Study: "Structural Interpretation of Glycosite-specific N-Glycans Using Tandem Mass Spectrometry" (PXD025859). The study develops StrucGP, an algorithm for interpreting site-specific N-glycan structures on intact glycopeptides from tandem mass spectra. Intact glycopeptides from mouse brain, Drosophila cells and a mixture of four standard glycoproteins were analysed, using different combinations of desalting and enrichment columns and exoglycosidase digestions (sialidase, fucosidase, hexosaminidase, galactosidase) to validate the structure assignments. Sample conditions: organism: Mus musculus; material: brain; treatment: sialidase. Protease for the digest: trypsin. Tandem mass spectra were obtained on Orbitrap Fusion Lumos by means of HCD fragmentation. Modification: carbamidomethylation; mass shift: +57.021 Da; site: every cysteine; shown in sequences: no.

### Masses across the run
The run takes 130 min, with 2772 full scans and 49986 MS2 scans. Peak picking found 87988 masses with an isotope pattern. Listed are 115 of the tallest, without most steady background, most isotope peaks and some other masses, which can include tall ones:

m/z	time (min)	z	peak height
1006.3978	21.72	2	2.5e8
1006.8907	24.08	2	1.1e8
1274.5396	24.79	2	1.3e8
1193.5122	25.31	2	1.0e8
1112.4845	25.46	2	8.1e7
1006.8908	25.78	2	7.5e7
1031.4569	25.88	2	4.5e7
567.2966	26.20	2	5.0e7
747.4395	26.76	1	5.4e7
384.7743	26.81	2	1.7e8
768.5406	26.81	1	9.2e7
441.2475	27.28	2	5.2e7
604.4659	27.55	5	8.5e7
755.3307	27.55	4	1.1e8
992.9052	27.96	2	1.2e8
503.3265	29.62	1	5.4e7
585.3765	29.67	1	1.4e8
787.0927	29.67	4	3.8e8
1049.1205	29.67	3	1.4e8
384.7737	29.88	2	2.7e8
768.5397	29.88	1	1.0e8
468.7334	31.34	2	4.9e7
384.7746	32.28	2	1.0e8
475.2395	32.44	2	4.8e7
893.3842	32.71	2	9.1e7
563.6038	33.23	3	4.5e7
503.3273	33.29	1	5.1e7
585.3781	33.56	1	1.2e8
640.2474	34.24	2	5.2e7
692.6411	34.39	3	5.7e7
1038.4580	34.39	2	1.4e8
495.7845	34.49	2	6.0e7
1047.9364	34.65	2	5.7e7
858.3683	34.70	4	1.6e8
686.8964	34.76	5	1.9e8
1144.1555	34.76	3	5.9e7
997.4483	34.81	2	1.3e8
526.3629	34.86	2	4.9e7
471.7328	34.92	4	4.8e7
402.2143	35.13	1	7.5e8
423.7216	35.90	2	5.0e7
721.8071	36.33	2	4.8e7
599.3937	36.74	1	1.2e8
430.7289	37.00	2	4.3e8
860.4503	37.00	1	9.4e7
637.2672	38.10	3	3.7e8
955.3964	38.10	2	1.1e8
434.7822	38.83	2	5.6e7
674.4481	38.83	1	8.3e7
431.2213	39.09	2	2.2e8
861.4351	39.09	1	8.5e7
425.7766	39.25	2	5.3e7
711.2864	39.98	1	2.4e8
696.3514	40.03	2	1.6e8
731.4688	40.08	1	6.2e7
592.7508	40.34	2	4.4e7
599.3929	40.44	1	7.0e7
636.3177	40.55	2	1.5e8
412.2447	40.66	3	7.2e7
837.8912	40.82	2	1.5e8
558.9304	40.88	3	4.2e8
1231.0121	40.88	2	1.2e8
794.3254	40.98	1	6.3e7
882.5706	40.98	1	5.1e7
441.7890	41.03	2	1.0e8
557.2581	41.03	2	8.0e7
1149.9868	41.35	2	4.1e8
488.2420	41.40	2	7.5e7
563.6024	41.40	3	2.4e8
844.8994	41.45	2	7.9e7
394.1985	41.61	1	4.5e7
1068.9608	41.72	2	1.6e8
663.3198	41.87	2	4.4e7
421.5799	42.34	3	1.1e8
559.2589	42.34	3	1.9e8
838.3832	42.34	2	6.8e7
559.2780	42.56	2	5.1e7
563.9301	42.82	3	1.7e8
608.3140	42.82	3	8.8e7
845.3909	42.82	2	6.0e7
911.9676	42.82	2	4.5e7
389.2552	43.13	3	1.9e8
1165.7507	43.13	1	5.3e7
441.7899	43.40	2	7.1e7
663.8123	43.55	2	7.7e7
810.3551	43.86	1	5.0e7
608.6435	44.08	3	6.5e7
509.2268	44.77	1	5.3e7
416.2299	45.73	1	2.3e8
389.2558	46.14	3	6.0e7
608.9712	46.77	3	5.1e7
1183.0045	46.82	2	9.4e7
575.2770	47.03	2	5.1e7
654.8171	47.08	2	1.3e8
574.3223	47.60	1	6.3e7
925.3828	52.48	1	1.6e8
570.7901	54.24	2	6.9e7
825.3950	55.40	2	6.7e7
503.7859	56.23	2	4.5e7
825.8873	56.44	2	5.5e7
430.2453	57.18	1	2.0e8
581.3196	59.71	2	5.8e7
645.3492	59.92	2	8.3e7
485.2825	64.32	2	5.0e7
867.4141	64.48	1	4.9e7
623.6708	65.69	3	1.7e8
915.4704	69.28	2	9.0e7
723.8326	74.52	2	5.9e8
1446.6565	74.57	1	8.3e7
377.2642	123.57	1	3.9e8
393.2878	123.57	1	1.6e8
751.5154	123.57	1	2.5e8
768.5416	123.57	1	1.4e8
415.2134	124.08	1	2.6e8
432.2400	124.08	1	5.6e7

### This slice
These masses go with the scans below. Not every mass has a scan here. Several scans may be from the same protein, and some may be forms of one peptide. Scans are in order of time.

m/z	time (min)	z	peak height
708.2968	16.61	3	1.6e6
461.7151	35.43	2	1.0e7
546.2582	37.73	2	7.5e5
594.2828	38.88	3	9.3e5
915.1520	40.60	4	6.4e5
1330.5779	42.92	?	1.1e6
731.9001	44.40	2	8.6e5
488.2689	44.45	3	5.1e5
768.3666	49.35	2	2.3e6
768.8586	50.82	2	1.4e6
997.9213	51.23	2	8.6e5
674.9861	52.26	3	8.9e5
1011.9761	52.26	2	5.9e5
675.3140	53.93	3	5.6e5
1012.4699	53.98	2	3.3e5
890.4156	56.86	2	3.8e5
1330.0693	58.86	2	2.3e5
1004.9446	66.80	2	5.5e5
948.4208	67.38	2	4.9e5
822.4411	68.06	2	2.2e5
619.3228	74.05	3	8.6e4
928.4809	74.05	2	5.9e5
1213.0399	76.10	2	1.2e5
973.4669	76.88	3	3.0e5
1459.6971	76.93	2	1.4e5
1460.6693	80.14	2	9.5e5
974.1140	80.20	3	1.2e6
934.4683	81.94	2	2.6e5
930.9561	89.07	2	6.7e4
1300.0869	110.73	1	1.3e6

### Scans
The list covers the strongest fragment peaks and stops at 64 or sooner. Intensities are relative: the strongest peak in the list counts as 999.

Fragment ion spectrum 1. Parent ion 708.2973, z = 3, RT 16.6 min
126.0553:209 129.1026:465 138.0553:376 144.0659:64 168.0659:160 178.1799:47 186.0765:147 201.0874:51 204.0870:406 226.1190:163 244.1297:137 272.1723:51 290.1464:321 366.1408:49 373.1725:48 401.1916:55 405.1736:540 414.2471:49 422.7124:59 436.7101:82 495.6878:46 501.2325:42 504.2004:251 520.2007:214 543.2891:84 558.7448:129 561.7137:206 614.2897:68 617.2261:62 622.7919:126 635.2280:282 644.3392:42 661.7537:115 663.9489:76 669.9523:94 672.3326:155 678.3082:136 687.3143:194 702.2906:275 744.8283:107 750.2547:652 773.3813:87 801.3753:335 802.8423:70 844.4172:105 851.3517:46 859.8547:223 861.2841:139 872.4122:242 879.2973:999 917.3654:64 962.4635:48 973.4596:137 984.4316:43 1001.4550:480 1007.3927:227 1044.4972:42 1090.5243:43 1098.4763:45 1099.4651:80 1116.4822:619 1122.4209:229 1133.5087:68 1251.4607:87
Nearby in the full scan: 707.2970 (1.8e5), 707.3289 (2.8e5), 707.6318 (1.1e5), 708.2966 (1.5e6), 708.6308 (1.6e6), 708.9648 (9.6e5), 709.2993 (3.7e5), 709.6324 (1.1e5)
Peptide: RQGAEGTPSPNYDDDDDDR
Posterior probability: 0.40
Assigned peaks: 750.2547 [y6] | 405.1736 [y3] | 290.1464 [y2] | 635.2280 [y5] | 702.2906 [parent-H2O 3+] | 859.8547 [b16 2+] | 520.2007 [y4] | 687.3143 [b13 2+] | 678.3082 [b13-H2O 2+] | 744.8283 [b14 2+] | 917.3654 [b17 2+]

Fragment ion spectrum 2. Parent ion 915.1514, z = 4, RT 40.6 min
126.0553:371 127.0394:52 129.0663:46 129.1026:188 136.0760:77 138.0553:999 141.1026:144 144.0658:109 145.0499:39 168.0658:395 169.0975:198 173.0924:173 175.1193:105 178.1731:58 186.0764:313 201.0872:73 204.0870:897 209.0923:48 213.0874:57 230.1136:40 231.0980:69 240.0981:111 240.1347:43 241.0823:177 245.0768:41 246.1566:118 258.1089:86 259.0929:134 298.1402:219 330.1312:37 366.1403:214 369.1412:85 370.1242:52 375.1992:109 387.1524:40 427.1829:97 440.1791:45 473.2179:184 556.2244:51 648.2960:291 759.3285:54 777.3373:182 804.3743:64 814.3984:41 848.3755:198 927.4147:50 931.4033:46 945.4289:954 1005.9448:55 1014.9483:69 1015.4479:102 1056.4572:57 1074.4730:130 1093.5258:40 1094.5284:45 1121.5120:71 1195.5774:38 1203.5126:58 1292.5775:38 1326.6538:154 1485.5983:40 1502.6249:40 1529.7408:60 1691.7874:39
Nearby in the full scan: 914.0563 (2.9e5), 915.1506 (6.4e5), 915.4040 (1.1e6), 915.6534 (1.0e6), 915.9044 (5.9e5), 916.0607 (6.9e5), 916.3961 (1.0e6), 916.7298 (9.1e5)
Peptide: EQEAEKVDEEEGEKTEPAPAEEQ[Deamidated]EPAEGTDQ[Deamidated]AR
Posterior probability: 0.80
Assigned peaks: 945.4289 [y9] | 648.2960 [y6] | 298.1402 [int EPA] | 848.3755 [y8] | 473.2179 [y9 2+] | 777.3373 [y7] | 241.0823 [b2-NH3] | 1074.4730 [y10] | 246.1566 [y2] | 240.0981 [b2-H2O] | 375.1992 [y3] | 175.1193 [y1] | 1015.4479 [b18 2+ 13C] | 427.1829 [int PAEE] | 258.1089 [b2] | 369.1412 [b3-H2O] | 1014.9483 [b18 2+] | 1203.5126 [y11] | 1056.4572 [y10-H2O] | 1005.9448 [b18-H2O 2+] | 759.3285 [y7-H2O] | 370.1242 [b3-NH3] | 556.2244 [int PAEEQ[Deamidated]] | 927.4147 [y9-H2O] | 440.1791 [b4-H2O] | 240.1347 [int APA] | 814.3984 [b7] | 387.1524 [b3] | 1485.5983 [b13-NH3] | 230.1136 [a2] | 1502.6249 [b13] | 330.1312 [int EAE]

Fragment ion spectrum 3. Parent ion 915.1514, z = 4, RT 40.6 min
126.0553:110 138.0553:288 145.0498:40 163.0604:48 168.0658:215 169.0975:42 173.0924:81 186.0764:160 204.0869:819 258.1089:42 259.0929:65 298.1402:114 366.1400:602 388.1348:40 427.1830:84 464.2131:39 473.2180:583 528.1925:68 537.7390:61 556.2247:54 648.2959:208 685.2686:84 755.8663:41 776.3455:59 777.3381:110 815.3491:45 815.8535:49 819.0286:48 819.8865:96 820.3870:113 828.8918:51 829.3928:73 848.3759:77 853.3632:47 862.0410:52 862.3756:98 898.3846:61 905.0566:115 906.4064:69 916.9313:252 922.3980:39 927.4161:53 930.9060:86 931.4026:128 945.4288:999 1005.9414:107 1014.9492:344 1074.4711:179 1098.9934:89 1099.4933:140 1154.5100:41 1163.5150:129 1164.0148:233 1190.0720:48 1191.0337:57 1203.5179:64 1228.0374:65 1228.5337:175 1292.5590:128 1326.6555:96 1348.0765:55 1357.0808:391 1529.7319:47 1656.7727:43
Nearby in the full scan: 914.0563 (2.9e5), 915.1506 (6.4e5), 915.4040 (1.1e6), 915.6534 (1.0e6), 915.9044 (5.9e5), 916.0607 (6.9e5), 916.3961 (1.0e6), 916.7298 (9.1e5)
Peptide: EQEAEKVDEEEGEKTEPAPAEEQ[Deamidated]EPAEGTDQ[Deamidated]AR
Posterior probability: 0.90
Assigned peaks: 945.4288 [y9] | 473.2180 [y9 2+] | 1357.0808 [b24 2+] | 1014.9492 [b18 2+] | 1164.0148 [b21 2+ 13C] | 648.2959 [y6] | 1074.4711 [y10] | 1228.5337 [b22 2+ 13C] | 1099.4933 [b20 2+ 13C] | 1163.5150 [b21 2+] | 931.4026 [b16 2+ 13C] | 1292.5590 [b23 2+] | 905.0566 [b24 3+] | 298.1402 [int EPA] | 777.3381 [y7] | 1005.9414 [b18-H2O 2+] | 862.3756 [b23 3+ 13C] | 1098.9934 [b20 2+] | 930.9060 [b16 2+] | 427.1830 [int PAEE] | 685.2686 [int PAEEQ[Deamidated]E] | 848.3759 [y8] | 259.0929 [int EE] | 1228.0374 [b22 2+] | 1203.5179 [y11] | 537.7390 [y10 2+] | 1348.0765 [b24-H2O 2+] | 556.2247 [int PAEEQ[Deamidated]] | 927.4161 [y9-H2O] | 862.0410 [b23 3+] | 815.8535 [b14 2+] | 819.0286 [b22 3+] | 815.3491 [y15 2+] | 169.0975 [int PA] | 258.1089 [b2] | 1154.5100 [b21-H2O 2+] | 388.1348 [int EEE] | 464.2131 [y9-H2O 2+] | 922.3980 [b16-NH3 2+]

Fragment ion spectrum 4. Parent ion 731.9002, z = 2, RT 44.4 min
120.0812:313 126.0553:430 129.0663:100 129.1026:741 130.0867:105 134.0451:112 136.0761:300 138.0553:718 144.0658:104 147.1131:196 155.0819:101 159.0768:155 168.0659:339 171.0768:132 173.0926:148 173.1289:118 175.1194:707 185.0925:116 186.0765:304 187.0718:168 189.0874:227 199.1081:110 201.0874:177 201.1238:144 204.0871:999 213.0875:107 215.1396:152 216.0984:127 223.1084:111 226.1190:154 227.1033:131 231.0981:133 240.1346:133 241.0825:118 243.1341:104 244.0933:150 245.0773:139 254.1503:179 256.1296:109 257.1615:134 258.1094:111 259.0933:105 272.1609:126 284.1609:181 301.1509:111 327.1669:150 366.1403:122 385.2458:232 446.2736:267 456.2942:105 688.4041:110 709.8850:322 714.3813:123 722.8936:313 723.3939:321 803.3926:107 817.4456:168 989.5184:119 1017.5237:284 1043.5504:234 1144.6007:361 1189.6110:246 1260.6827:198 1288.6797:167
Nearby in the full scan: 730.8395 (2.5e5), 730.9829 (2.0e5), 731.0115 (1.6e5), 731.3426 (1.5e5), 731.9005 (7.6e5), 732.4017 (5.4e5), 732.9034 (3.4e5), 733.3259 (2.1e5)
Peptide: STITSREIQ[Deamidated]TAVR
Posterior probability: 0.98
Assigned peaks: 175.1194 [y1] | 1144.6007 [y10-NH3] | 723.3939 [parent-H2O 2+ 13C] | 722.8936 [parent-H2O 2+] | 1017.5237 [b9] | 446.2736 [y4] | 1189.6110 [b11] | 1043.5504 [y9-NH3] | 189.0874 [b2] | 1260.6827 [a12] | 284.1609 [b3-H2O] | 254.1503 [int TAV-H2O] | 817.4456 [y7] | 1288.6797 [b12] | 257.1615 [y2-NH3] | 171.0768 [b2-H2O] | 272.1609 [int TAV] | 688.4041 [y6]

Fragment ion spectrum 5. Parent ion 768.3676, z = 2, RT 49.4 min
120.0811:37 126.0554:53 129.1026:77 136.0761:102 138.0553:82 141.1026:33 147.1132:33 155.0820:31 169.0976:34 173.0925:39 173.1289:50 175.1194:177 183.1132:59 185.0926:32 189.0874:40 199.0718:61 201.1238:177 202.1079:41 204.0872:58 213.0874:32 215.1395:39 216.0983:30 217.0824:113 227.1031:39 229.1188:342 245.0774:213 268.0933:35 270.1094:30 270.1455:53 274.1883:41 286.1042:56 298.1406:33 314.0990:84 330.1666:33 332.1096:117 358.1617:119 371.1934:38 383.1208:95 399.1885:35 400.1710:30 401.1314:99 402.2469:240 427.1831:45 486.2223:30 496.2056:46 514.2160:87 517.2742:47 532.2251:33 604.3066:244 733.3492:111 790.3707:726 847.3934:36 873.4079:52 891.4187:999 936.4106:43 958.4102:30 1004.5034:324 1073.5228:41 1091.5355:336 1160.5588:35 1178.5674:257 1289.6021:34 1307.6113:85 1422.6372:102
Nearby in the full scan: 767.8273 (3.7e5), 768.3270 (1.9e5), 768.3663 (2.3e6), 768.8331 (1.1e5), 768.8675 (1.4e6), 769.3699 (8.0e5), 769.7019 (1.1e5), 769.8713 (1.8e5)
Peptide: IDESSLTGESDQVR
Posterior probability: 0.99
Assigned peaks: 891.4187 [y8] | 790.3707 [y7] | 229.1188 [b2] | 1091.5355 [y10] | 1004.5034 [y9] | 1178.5674 [y11] | 604.3066 [y5] | 402.2469 [y3] | 245.0774 [int DE] | 175.1194 [y1] | 201.1238 [a2] | 358.1617 [b3] | 332.1096 [int DES] | 217.0824 [int ES] | 733.3492 [y6] | 1422.6372 [y13] | 514.2160 [b5-H2O] | 1307.6113 [y12] | 314.0990 [int DES-H2O] | 199.0718 [int ES-H2O] | 873.4079 [y8-H2O] | 517.2742 [y4] | 427.1831 [b4-H2O] | 274.1883 [y2] | 1073.5228 [y10-H2O] | 189.0874 [int ES-CO] | 215.1395 [int LT] | 1160.5588 [y11-H2O] | 1289.6021 [y12-H2O] | 532.2251 [b5] | 330.1666 [a3]

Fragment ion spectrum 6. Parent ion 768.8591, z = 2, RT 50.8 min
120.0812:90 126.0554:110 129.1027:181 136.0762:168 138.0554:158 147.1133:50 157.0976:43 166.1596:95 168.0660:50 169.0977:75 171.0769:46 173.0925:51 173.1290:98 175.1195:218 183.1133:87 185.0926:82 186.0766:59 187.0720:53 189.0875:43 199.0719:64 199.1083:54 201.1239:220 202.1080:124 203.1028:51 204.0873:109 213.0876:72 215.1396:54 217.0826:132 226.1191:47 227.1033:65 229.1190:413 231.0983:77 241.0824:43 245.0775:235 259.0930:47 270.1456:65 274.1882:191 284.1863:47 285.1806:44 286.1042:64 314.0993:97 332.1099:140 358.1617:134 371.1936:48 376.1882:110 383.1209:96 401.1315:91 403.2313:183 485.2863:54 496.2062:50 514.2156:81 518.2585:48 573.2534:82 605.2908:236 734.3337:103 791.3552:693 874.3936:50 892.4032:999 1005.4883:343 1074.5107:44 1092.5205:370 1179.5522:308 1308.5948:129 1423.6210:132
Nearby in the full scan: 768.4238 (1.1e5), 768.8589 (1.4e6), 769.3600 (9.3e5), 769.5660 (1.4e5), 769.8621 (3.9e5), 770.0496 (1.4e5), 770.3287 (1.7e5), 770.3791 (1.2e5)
Compared with scan 5, this peptide measures about 0.98 Da heavier. The peaks in common include that scan's b2, b3, y1 and y2. Moved by the same mass: scan 5's y3 to 403.2313, y4 to 518.2585, y5 to 605.2908, y6 to 734.3337, y7 to 791.3552.
Peptide: IDESSLTGESDQ[Deamidated]VR
Posterior probability: 0.99
Assigned peaks: 892.4032 [y8] | 791.3552 [y7] | 229.1190 [b2] | 1092.5205 [y10] | 1005.4883 [y9] | 1179.5522 [y11] | 605.2908 [y5] | 245.0775 [int DE] | 201.1239 [a2] | 175.1195 [y1] | 274.1882 [y2] | 403.2313 [y3] | 332.1099 [int DES] | 358.1617 [b3] | 217.0826 [int ES] | 1423.6210 [y13] | 1308.5948 [y12] | 734.3337 [y6] | 314.0993 [int DES-H2O] | 514.2156 [b5-H2O] | 199.0719 [int ES-H2O] | 215.1396 [int LT] | 187.0720 [int GE] | 874.3936 [y8-H2O] | 518.2585 [y4] | 1074.5107 [y10-H2O] | 189.0875 [int ES-CO]

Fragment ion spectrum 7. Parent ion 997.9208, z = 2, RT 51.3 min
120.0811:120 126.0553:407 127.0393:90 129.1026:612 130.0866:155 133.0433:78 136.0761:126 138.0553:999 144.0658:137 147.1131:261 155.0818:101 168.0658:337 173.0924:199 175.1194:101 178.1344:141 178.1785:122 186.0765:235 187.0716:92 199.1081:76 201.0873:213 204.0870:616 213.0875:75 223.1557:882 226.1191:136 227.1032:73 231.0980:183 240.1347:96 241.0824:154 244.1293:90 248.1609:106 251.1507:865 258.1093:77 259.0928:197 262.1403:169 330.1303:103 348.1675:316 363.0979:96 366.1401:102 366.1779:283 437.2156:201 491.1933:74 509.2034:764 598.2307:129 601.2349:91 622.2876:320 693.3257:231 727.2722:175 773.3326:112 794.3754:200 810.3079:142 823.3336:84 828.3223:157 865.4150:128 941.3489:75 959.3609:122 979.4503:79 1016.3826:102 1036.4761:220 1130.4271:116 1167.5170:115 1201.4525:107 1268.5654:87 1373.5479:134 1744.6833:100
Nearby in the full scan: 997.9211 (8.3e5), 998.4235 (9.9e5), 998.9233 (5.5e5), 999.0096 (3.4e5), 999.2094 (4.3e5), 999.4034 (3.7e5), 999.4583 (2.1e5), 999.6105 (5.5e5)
Peptide: none found

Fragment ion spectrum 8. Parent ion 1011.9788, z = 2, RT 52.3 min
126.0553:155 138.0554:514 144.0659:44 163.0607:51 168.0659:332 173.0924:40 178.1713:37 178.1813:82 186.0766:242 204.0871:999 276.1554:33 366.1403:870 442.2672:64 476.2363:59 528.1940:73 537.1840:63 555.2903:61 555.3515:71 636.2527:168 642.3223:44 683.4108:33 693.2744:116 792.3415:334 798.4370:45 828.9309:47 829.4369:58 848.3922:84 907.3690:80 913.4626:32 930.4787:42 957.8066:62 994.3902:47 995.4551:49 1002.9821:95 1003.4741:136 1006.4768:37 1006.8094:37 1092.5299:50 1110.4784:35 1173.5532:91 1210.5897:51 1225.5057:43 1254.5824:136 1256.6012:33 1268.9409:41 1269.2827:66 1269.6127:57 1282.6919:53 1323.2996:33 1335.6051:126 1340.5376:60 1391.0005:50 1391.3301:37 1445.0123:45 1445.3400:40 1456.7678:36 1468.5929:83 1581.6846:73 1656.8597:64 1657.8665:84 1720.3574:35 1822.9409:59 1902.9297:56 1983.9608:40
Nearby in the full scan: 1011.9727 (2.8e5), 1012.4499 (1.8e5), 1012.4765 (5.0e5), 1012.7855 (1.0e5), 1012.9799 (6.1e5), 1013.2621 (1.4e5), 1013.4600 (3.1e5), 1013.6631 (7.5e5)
Peptide: KDVVIQDDDVECTMVEK
Posterior probability: 0.90
Assigned peaks: 1468.5929 [y12] | 1581.6846 [y13] | 555.3515 [b5] | 442.2672 [b4] | 1340.5376 [y11] | 995.4551 [y8] | 798.4370 [b7] | 1225.5057 [y10] | 1110.4784 [y9] | 683.4108 [b6] | 1256.6012 [b11] | 276.1554 [y2] | 913.4626 [b8]

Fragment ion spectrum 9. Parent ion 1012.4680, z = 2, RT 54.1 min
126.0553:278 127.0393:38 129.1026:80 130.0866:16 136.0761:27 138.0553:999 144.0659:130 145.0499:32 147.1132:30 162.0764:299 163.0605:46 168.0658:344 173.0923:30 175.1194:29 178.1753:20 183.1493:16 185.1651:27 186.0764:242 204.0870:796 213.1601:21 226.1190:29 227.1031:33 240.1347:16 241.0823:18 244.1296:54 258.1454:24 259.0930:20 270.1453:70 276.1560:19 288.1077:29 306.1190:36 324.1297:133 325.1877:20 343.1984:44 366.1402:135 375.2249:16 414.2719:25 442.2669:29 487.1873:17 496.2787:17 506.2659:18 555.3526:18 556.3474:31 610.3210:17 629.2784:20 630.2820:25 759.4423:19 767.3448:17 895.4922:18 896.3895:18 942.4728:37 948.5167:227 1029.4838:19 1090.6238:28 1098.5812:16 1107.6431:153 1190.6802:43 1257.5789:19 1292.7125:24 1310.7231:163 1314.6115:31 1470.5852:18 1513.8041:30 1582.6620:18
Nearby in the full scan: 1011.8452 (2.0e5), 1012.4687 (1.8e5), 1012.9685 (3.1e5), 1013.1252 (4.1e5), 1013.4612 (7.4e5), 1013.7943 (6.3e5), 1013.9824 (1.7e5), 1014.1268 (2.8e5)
Compared with scan 8, the neutral mass is about 0.98 Da heavier. Shared peaks include that scan's b4, b5 and y2. Shifted by that mass: that scan's b11 to 1257.5789, y13 to 1582.6620.
Peptide: KDVVIQ[Deamidated]DDDVECTMVEK
Posterior probability: 0.85
Assigned peaks: 129.1026 [y1-H2O] | 244.1296 [b2] | 343.1984 [b3] | 227.1031 [b2-NH3] | 147.1132 [y1] | 226.1190 [b2-H2O] | 442.2669 [b4] | 414.2719 [a4] | 258.1454 [y2-H2O] | 325.1877 [b3-H2O] | 1257.5789 [b11] | 1029.4838 [b9] | 276.1560 [y2] | 506.2659 [y4] | 1582.6620 [y13] | 896.3895 [y7] | 555.3526 [b5] | 767.3448 [y6] | 130.0866 [y1-NH3] | 375.2249 [y3]

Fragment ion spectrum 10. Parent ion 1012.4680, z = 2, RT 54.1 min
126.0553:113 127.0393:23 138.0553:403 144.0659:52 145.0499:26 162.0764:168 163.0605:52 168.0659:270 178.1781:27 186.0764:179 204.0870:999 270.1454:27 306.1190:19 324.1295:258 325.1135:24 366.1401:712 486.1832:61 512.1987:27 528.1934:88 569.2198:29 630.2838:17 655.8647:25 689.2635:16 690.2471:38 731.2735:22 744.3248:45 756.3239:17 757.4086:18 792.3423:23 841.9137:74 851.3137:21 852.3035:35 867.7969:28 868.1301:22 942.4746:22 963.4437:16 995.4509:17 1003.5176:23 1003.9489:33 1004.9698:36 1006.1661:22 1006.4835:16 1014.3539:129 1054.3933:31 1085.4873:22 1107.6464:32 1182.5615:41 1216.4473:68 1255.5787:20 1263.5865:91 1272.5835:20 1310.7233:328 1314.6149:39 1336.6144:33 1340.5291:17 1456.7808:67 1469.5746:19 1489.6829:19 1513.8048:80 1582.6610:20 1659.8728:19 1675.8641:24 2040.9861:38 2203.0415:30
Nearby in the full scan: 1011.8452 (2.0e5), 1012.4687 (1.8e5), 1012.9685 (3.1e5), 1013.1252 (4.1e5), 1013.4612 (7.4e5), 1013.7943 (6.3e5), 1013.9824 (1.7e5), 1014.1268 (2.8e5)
Peptide: no reliable match

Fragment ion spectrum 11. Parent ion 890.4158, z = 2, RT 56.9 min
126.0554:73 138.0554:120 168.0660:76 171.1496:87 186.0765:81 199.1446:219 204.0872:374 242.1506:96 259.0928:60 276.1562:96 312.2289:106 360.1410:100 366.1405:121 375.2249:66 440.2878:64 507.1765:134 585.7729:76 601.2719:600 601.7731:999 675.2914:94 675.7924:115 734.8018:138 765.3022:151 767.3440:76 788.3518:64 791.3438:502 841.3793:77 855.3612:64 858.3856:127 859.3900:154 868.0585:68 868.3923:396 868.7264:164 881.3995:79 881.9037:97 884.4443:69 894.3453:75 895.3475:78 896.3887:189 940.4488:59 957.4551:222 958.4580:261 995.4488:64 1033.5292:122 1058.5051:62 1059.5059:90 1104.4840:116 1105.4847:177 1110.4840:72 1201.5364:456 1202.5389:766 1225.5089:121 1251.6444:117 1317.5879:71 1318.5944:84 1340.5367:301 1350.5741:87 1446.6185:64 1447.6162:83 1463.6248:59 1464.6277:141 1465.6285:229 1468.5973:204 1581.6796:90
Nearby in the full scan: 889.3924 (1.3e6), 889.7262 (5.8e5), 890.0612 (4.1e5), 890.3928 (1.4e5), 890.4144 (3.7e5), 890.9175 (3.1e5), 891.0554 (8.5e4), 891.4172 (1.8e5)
Compared with scan 8, this peptide measures about 243.13 Da lighter. The peaks in common include that scan's y2, y8, y9, y10, y11, y12 and y13. Moved by the same mass: scan 8's b4 to 199.1446 (b2 here), b5 to 312.2289 (b3 here), b6 to 440.2878 (b4 here).
Peptide: VVIQDDDVECTMVEK
Posterior probability: 0.99
Assigned peaks: 791.3438 [y13 2+] | 1340.5367 [y11] | 199.1446 [b2] | 1468.5973 [y12] | 896.3887 [y7] | 734.8018 [y12 2+] | 1225.5089 [y10] | 312.2289 [b3] | 881.9037 [parent-NH3 2+] | 276.1562 [y2] | 1581.6796 [y13] | 171.1496 [a2] | 881.3995 [parent-H2O 2+] | 767.3440 [y6] | 1110.4840 [y9] | 884.4443 [b8] | 375.2249 [y3] | 440.2878 [b4] | 995.4488 [y8]

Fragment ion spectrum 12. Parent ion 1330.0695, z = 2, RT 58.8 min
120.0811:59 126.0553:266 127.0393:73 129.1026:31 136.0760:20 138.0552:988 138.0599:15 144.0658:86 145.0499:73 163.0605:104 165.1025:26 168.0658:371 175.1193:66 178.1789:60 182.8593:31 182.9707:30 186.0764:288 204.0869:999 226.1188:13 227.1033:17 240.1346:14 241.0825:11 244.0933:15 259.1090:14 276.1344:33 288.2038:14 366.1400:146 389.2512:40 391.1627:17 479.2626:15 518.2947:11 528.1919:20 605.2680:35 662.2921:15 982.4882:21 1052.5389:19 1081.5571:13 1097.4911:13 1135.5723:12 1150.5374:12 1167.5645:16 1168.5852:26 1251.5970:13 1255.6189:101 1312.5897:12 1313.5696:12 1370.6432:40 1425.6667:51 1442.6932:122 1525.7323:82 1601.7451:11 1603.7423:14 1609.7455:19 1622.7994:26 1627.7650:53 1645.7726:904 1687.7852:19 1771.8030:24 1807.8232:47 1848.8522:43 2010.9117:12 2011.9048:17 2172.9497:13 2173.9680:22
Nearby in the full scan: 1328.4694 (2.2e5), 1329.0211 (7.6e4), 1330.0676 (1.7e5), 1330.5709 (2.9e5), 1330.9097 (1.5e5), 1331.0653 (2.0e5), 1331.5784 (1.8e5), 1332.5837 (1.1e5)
Peptide: FQDSSVFN[Glycan:HexNAc2Hex5]ETLR
Posterior probability: 0.90
Assigned peaks: 204.0869 [HexNAc oxonium] | 138.0552 [HexNAc fragment oxonium] | 1645.7726 [Y1] | 168.0658 [HexNAc-2H2O oxonium] | 186.0764 [HexNAc-H2O oxonium] | 366.1400 [HexHexNAc oxonium] | 1442.6932 [Y0] | 144.0658 [HexNAc fragment oxonium] | 175.1193 [y1] | 120.0811 [imm(F)] | 1848.8522 [Y2] | 389.2512 [y3] | 276.1344 [b2] | 2173.9680 [Y4 13C] | 528.1919 [Hex2HexNAc oxonium] | 1052.5389 [y9] | 391.1627 [b3] | 2011.9048 [Y3 13C] | 1167.5645 [y10] | 244.0933 [int QD] | 288.2038 [y2] | 259.1090 [b2-NH3] | 2172.9497 [Y4] | 1150.5374 [y10-NH3] | 2010.9117 [Y3] | 518.2947 [y4]

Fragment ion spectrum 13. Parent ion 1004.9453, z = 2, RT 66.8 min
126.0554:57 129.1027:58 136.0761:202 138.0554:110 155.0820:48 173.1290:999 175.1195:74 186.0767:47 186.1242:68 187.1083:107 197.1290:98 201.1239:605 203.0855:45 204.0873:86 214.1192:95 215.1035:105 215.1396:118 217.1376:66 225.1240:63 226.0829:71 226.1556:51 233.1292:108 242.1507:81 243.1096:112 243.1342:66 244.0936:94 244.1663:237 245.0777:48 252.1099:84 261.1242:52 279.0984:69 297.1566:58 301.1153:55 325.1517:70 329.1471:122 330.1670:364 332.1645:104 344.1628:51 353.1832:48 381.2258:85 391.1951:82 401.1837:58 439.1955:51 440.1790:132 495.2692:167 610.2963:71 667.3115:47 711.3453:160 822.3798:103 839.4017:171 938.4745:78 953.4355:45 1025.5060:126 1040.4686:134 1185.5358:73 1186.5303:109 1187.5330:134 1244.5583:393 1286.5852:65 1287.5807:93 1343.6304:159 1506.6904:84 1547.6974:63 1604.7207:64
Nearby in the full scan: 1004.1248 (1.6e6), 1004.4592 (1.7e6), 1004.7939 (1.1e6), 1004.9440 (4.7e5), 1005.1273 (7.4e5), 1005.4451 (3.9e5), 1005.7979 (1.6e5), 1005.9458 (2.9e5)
Peptide: MAGNEYVGFSNATFQ[Deamidated]SER
Posterior probability: 0.95
Assigned peaks: 1244.5583 [y11] | 136.0761 [imm(Y)] | 1343.6304 [y12] | 1187.5330 [y10] | 1040.4686 [y9] | 243.1096 [int AGN] | 1506.6904 [y13] | 391.1951 [y3] | 175.1195 [y1] | 301.1153 [int GNE] | 667.3115 [y5] | 203.0855 [b2] | 953.4355 [y8]

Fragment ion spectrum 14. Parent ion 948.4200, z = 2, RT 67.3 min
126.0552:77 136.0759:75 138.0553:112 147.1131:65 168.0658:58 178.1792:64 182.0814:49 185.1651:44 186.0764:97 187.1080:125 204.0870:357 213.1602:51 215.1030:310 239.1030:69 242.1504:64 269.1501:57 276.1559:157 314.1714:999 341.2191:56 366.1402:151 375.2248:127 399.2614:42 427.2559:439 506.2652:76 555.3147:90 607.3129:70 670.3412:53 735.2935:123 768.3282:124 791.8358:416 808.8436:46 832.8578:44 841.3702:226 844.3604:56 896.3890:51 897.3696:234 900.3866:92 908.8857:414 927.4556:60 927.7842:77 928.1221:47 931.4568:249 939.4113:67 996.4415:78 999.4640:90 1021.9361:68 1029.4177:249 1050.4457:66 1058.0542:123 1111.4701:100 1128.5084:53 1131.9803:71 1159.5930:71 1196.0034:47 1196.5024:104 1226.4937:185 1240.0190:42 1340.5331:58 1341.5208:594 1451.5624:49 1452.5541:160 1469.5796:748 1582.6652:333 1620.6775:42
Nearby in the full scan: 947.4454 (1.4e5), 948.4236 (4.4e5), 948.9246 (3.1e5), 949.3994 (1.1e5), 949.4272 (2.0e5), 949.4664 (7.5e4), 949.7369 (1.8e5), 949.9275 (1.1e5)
Peptide: no confident match

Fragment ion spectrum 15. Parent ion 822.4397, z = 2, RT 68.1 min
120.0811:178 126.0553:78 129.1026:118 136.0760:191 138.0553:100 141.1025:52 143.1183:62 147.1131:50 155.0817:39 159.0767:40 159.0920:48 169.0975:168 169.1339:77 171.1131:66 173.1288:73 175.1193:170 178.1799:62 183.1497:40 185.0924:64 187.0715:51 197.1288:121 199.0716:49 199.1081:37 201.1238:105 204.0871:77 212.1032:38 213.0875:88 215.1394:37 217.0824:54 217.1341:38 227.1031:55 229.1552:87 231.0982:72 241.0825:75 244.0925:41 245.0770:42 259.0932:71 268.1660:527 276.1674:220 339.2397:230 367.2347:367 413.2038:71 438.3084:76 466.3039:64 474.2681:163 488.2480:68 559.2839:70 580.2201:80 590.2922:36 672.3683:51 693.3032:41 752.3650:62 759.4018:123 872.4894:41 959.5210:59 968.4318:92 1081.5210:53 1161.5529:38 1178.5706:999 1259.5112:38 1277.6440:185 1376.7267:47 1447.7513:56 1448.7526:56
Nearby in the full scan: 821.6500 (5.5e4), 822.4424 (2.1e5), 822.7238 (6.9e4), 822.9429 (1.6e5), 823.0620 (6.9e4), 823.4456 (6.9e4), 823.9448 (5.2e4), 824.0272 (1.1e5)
Peptide: VPAVVPLSEYDAVER
Posterior probability: 0.99
Assigned peaks: 1178.5706 [y10] | 268.1660 [b3] | 367.2347 [b4] | 339.2397 [a4] | 136.0760 [imm(Y)] | 1277.6440 [y11] | 175.1193 [y1] | 169.0975 [int PA] | 474.2681 [y4] | 197.1288 [b2] | 201.1238 [int LS] | 968.4318 [y8] | 169.1339 [a2] | 438.3084 [a5] | 173.1288 [int LS-CO] | 171.1131 [int AV] | 466.3039 [b5] | 143.1183 [int AV-CO] | 752.3650 [y6] | 1448.7526 [y13 13C] | 1447.7513 [y13] | 217.0824 [int SE] | 1081.5210 [y9] | 141.1025 [int PA-CO] | 187.0715 [int DA] | 199.0716 [int SE-H2O] | 159.0767 [int DA-CO] | 1161.5529 [y10-NH3]

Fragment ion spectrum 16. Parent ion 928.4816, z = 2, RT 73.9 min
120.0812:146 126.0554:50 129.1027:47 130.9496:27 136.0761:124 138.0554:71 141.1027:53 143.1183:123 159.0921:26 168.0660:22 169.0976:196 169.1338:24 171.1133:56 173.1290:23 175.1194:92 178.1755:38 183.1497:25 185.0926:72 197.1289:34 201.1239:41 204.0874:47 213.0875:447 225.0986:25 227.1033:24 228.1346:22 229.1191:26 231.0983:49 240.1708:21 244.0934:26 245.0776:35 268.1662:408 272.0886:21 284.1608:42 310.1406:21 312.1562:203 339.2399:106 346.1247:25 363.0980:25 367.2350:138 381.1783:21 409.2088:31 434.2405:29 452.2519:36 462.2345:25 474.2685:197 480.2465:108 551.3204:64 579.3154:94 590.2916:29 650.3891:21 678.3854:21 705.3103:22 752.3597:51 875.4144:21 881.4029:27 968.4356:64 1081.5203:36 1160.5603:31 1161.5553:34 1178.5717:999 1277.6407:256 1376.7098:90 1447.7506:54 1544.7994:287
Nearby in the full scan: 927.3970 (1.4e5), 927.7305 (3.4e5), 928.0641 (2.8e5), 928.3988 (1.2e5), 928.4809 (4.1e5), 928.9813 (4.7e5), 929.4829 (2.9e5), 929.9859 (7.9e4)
Relative to scan 15, this peptide measures about 212.08 Da heavier. Shared peaks include scan 15's y1, y4, y6, y8, y9, y10, y11 and y13. Shifted by that mass: scan 15's b2 to 409.2088 (b4 here), b3 to 480.2465 (b5 here), b4 to 579.3154 (b6 here), b5 to 678.3854 (b7 here).
Peptide: PDVPAVVPLSEYDAVER
Posterior probability: 0.99
Assigned peaks: 1178.5717 [y10] | 213.0875 [b2] | 268.1662 [int VPA] | 1544.7994 [y14] | 1277.6407 [y11] | 312.1562 [b3] | 474.2685 [y4] | 169.0976 [int PA] | 367.2350 [int VPAV] | 136.0761 [imm(Y)] | 143.1183 [int AV-CO] | 480.2465 [b5] | 579.3154 [b6] | 175.1194 [y1] | 1376.7098 [y12] | 185.0926 [a2] | 968.4356 [y8] | 551.3204 [a6] | 171.1133 [int AV] | 1447.7506 [y13] | 141.1027 [int PA-CO] | 752.3597 [y6] | 284.1608 [a3] | 201.1239 [int LS] | 452.2519 [a5] | 1081.5203 [y9] | 197.1289 [int VP] | 1161.5553 [y10-NH3] | 409.2088 [b4] | 1160.5603 [y10-H2O] | 881.4029 [y7] | 229.1191 [int VE] | 462.2345 [b5-H2O] | 169.1338 [int VP-CO] | 173.1290 [int LS-CO] | 705.3103 [int PLSEYD] | 650.3891 [a7] | 678.3854 [b7]

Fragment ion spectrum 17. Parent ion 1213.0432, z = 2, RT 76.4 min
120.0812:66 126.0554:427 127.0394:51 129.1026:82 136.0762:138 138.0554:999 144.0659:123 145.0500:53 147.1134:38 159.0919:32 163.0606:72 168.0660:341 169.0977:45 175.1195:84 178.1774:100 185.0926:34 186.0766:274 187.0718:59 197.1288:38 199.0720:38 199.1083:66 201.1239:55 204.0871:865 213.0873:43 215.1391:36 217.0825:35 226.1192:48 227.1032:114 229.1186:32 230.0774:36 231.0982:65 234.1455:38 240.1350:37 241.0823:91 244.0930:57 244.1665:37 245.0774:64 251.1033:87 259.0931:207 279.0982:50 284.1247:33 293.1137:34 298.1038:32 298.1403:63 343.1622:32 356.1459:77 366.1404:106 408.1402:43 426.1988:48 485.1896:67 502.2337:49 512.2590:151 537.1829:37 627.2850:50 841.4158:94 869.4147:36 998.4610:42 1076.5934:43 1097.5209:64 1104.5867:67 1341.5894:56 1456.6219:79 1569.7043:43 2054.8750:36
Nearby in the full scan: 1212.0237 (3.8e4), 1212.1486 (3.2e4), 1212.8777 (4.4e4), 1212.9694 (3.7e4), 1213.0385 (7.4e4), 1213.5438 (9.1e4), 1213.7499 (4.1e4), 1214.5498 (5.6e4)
Peptide: EEIPEEELN[Deamidated]EDVEEIDHAER
Posterior probability: 0.90
Assigned peaks: 259.0931 [b2] | 512.2590 [y4] | 241.0823 [b2-H2O] | 175.1195 [y1] | 1456.6219 [y12] | 231.0982 [a2] | 1097.5209 [y9] | 1341.5894 [y11] | 627.2850 [y5] | 1569.7043 [y13] | 998.4610 [y8] | 869.4147 [y7]

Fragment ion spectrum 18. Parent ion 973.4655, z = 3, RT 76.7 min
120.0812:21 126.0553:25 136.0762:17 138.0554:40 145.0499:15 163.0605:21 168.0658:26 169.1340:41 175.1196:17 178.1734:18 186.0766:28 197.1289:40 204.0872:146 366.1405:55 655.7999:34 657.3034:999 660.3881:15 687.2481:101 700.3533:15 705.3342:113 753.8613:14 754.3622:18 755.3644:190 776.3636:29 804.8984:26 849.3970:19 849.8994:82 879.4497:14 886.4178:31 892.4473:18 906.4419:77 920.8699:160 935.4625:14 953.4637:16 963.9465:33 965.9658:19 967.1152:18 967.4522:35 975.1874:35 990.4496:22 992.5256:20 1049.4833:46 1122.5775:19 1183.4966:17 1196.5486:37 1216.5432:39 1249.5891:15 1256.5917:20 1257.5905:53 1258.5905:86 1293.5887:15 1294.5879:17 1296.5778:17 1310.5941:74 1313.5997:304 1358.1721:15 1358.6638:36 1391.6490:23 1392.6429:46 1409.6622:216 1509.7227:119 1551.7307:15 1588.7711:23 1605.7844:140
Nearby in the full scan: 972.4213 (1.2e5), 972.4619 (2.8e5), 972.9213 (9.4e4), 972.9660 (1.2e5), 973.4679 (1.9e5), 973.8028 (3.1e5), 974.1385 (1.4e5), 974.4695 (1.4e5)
Peptide: LLSQEEGEYFNVPVPPEGSEGNEELR
Posterior probability: 0.90
Assigned peaks: 657.3034 [y12 2+] | 1313.5997 [y12] | 1409.6622 [b12] | 755.3644 [y14 2+] | 1605.7844 [b14] | 1509.7227 [y14] | 1310.5941 [b11] | 1049.4833 [b9] | 1392.6429 [b12-NH3] | 169.1340 [int VP-CO] | 197.1289 [int VP] | 1216.5432 [y11] | 1196.5486 [b10] | 967.4522 [parent-H2O 3+] | 886.4178 [b8] | 804.8984 [y15 2+] | 1588.7711 [b14-NH3] | 1391.6490 [b12-H2O] | 990.4496 [y9] | 120.0812 [imm(F)] | 1294.5879 [y23-NH3 2+] | 175.1196 [y1] | 136.0762 [imm(Y)] | 1296.5778 [y12-NH3] | 700.3533 [b6] | 935.4625 [y17 2+]

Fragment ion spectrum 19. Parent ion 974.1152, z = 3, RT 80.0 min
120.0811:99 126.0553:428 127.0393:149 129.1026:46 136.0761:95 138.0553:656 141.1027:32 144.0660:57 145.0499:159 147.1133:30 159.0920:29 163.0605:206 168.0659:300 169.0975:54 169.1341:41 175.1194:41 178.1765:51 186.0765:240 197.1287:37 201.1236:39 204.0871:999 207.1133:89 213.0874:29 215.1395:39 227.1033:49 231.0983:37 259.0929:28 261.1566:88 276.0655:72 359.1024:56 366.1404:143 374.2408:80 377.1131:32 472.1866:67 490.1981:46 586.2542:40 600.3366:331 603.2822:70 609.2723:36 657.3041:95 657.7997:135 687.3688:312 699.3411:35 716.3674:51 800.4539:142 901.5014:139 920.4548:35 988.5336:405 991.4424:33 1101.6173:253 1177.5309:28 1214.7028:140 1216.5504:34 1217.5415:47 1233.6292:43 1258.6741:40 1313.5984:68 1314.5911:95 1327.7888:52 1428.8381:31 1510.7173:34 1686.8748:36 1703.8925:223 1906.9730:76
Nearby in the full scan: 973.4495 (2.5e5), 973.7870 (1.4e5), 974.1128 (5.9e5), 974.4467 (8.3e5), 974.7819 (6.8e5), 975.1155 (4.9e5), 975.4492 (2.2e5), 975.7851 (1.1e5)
Peptide: unassigned

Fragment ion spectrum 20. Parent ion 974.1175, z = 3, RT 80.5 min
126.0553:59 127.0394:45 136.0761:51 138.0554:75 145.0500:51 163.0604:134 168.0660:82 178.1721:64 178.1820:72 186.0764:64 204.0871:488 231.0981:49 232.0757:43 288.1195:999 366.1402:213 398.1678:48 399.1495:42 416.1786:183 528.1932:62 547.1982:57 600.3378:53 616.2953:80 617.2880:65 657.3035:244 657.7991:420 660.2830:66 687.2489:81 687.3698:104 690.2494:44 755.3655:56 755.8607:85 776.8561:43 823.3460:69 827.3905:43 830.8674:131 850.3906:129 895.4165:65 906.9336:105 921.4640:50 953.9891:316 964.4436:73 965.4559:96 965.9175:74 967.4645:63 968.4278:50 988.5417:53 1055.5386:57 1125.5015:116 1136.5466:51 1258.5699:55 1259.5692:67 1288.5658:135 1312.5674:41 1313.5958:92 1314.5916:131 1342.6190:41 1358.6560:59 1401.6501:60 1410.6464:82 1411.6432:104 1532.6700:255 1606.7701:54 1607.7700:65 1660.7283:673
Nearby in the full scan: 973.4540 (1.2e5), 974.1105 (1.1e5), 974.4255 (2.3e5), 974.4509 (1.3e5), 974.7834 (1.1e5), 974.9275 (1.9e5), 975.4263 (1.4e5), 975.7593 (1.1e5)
Peptide: none found

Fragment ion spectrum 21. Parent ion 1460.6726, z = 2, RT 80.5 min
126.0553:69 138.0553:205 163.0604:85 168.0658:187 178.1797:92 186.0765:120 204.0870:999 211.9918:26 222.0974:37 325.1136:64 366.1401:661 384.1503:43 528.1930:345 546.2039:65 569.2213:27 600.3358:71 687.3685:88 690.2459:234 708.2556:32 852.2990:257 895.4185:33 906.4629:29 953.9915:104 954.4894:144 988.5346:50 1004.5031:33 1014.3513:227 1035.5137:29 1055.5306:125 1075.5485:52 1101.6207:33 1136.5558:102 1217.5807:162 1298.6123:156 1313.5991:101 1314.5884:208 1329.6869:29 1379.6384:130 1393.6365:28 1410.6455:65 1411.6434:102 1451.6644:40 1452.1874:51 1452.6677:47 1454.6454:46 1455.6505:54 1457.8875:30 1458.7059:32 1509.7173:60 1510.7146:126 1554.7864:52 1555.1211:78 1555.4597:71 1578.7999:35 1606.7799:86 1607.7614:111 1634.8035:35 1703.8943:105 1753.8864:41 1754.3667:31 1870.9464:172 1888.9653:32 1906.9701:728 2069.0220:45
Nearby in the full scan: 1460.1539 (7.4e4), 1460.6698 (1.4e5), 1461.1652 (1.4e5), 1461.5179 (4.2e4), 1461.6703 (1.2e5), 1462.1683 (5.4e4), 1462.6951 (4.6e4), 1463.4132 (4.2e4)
Peptide: unassigned

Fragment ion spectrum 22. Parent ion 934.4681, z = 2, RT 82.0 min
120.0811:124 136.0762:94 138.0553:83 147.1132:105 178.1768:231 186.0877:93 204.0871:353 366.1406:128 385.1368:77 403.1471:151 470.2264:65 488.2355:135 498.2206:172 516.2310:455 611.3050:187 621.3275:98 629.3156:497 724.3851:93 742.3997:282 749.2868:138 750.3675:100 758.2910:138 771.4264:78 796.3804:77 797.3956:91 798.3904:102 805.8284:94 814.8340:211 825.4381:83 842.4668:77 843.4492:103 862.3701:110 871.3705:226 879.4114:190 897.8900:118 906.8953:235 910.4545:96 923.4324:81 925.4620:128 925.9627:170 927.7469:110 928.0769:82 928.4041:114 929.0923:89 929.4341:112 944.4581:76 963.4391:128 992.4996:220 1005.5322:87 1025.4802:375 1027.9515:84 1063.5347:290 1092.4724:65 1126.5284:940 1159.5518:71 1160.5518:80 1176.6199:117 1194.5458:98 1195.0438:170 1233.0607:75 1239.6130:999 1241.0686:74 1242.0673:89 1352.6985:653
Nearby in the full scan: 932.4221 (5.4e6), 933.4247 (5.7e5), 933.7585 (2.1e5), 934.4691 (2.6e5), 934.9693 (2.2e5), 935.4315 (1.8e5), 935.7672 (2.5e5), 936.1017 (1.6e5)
Peptide: EASDIILTDDN[Deamidated]FSSIVK
Posterior probability: 0.80
Assigned peaks: 1239.6130 [y11] | 1126.5284 [y10] | 1352.6985 [y12] | 629.3156 [b6] | 516.2310 [b5] | 1025.4802 [y9] | 742.3997 [b7] | 611.3050 [b6-H2O] | 498.2206 [b5-H2O] | 925.9627 [parent-H2O 2+ 13C] | 403.1471 [b4] | 488.2355 [a5] | 925.4620 [parent-H2O 2+] | 120.0811 [imm(F)] | 147.1132 [y1] | 843.4492 [b8] | 910.4545 [y8] | 724.3851 [b7-H2O] | 825.4381 [b8-H2O] | 385.1368 [b4-H2O]

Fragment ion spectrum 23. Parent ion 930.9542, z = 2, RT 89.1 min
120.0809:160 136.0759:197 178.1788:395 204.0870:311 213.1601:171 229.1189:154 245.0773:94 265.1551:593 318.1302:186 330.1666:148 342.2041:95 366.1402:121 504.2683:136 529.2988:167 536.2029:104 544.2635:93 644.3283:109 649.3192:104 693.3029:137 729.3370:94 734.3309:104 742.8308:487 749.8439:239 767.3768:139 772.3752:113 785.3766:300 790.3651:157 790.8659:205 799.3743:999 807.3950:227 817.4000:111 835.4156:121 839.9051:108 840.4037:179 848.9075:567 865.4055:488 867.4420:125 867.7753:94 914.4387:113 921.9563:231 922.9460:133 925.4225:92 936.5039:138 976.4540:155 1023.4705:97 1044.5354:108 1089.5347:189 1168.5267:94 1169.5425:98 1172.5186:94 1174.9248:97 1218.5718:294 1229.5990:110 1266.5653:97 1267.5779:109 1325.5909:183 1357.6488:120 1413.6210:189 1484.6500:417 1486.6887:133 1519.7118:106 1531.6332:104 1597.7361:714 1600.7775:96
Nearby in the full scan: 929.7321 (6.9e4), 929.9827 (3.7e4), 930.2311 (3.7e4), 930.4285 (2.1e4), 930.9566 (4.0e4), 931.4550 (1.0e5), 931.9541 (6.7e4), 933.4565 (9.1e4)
Peptide: IDLSDVELDDLEKDEL
Posterior probability: 0.99
Assigned peaks: 865.4055 [b15 2+] | 1218.5718 [y10] | 921.9563 [parent-H2O 2+] | 1089.5347 [y9] | 976.4540 [y8] | 229.1189 [b2] | 504.2683 [y4] | 867.4420 [b8-H2O] | 1357.6488 [b12] | 772.3752 [b7] | 1519.7118 [y13] | 1600.7775 [b14] | 342.2041 [b3] | 544.2635 [b5]

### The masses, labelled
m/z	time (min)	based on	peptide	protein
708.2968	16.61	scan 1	RQGAEGTPSPNYDDDDDDR (only a guess)	CBL, if the peptide is right
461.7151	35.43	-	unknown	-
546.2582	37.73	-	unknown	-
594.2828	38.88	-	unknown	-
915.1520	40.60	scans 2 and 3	EQEAEKVDEEEGEKTEPAPAEEQ[Deamidated]EPAEGTDQ[Deamidated]AR	Akap12
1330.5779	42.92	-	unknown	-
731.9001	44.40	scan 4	STITSREIQ[Deamidated]TAVR	H2bc4 (or a close relative)
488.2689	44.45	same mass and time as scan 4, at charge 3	STITSREIQ[Deamidated]TAVR	H2bc4 (or a close relative)
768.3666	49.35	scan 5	IDESSLTGESDQVR	Atp2b2
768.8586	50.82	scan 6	IDESSLTGESDQ[Deamidated]VR	Atp2b2
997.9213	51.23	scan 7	unknown	-
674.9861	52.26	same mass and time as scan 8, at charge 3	KDVVIQDDDVECTMVEK	Prkcb (or a close relative)
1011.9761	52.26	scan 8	KDVVIQDDDVECTMVEK	Prkcb (or a close relative)
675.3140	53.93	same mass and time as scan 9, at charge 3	KDVVIQ[Deamidated]DDDVECTMVEK	Prkcb (or a close relative)
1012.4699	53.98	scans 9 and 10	KDVVIQ[Deamidated]DDDVECTMVEK	Prkcb (or a close relative)
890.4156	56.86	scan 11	VVIQDDDVECTMVEK	Prkcb (or a close relative)
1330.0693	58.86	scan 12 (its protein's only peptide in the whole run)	FQDSSVFN[Glycan:HexNAc2Hex5]ETLR	Mdga2 (rests on one peptide)
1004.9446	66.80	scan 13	MAGNEYVGFSNATFQ[Deamidated]SER	Gls
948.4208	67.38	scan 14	unknown	-
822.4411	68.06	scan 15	VPAVVPLSEYDAVER	Akap12
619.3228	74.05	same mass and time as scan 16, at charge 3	PDVPAVVPLSEYDAVER	Akap12
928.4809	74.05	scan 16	PDVPAVVPLSEYDAVER	Akap12
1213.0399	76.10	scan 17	EEIPEEELN[Deamidated]EDVEEIDHAER	Atp2b2
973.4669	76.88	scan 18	LLSQEEGEYFNVPVPPEGSEGNEELR	Prkcb
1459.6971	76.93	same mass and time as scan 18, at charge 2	LLSQEEGEYFNVPVPPEGSEGNEELR	Prkcb
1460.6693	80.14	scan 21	unknown	-
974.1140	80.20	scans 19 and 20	unknown	-
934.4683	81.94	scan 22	EASDIILTDDN[Deamidated]FSSIVK (uncertain)	Atp2b2, if the peptide is right
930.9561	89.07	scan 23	IDLSDVELDDLEKDEL	Pdia6
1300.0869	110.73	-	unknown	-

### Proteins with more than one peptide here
- Scans 3, 15 and 16: 3 peptides of A-kinase anchor protein 12 (Akap12, Q9WTQ5). These scans cover residues 316-348 and 821-837 of its 1684 residues. Scan 2 may belong here too.
- Scans 5, 6 and 17: 2 peptides of Plasma membrane calcium-transporting ATPase 2 (Atp2b2, Q9R0K7). These scans cover residues 236-249 and 1057-1076 of its 1198 residues. Scan 22 may belong here too.
- Scans 8, 9, 11 and 18: 3 peptides of Protein kinase C beta type (Prkcb, P68404). These scans cover residues 277-302 and 375-391 of its 671 residues. 2 of the peptides could also come from a close relative.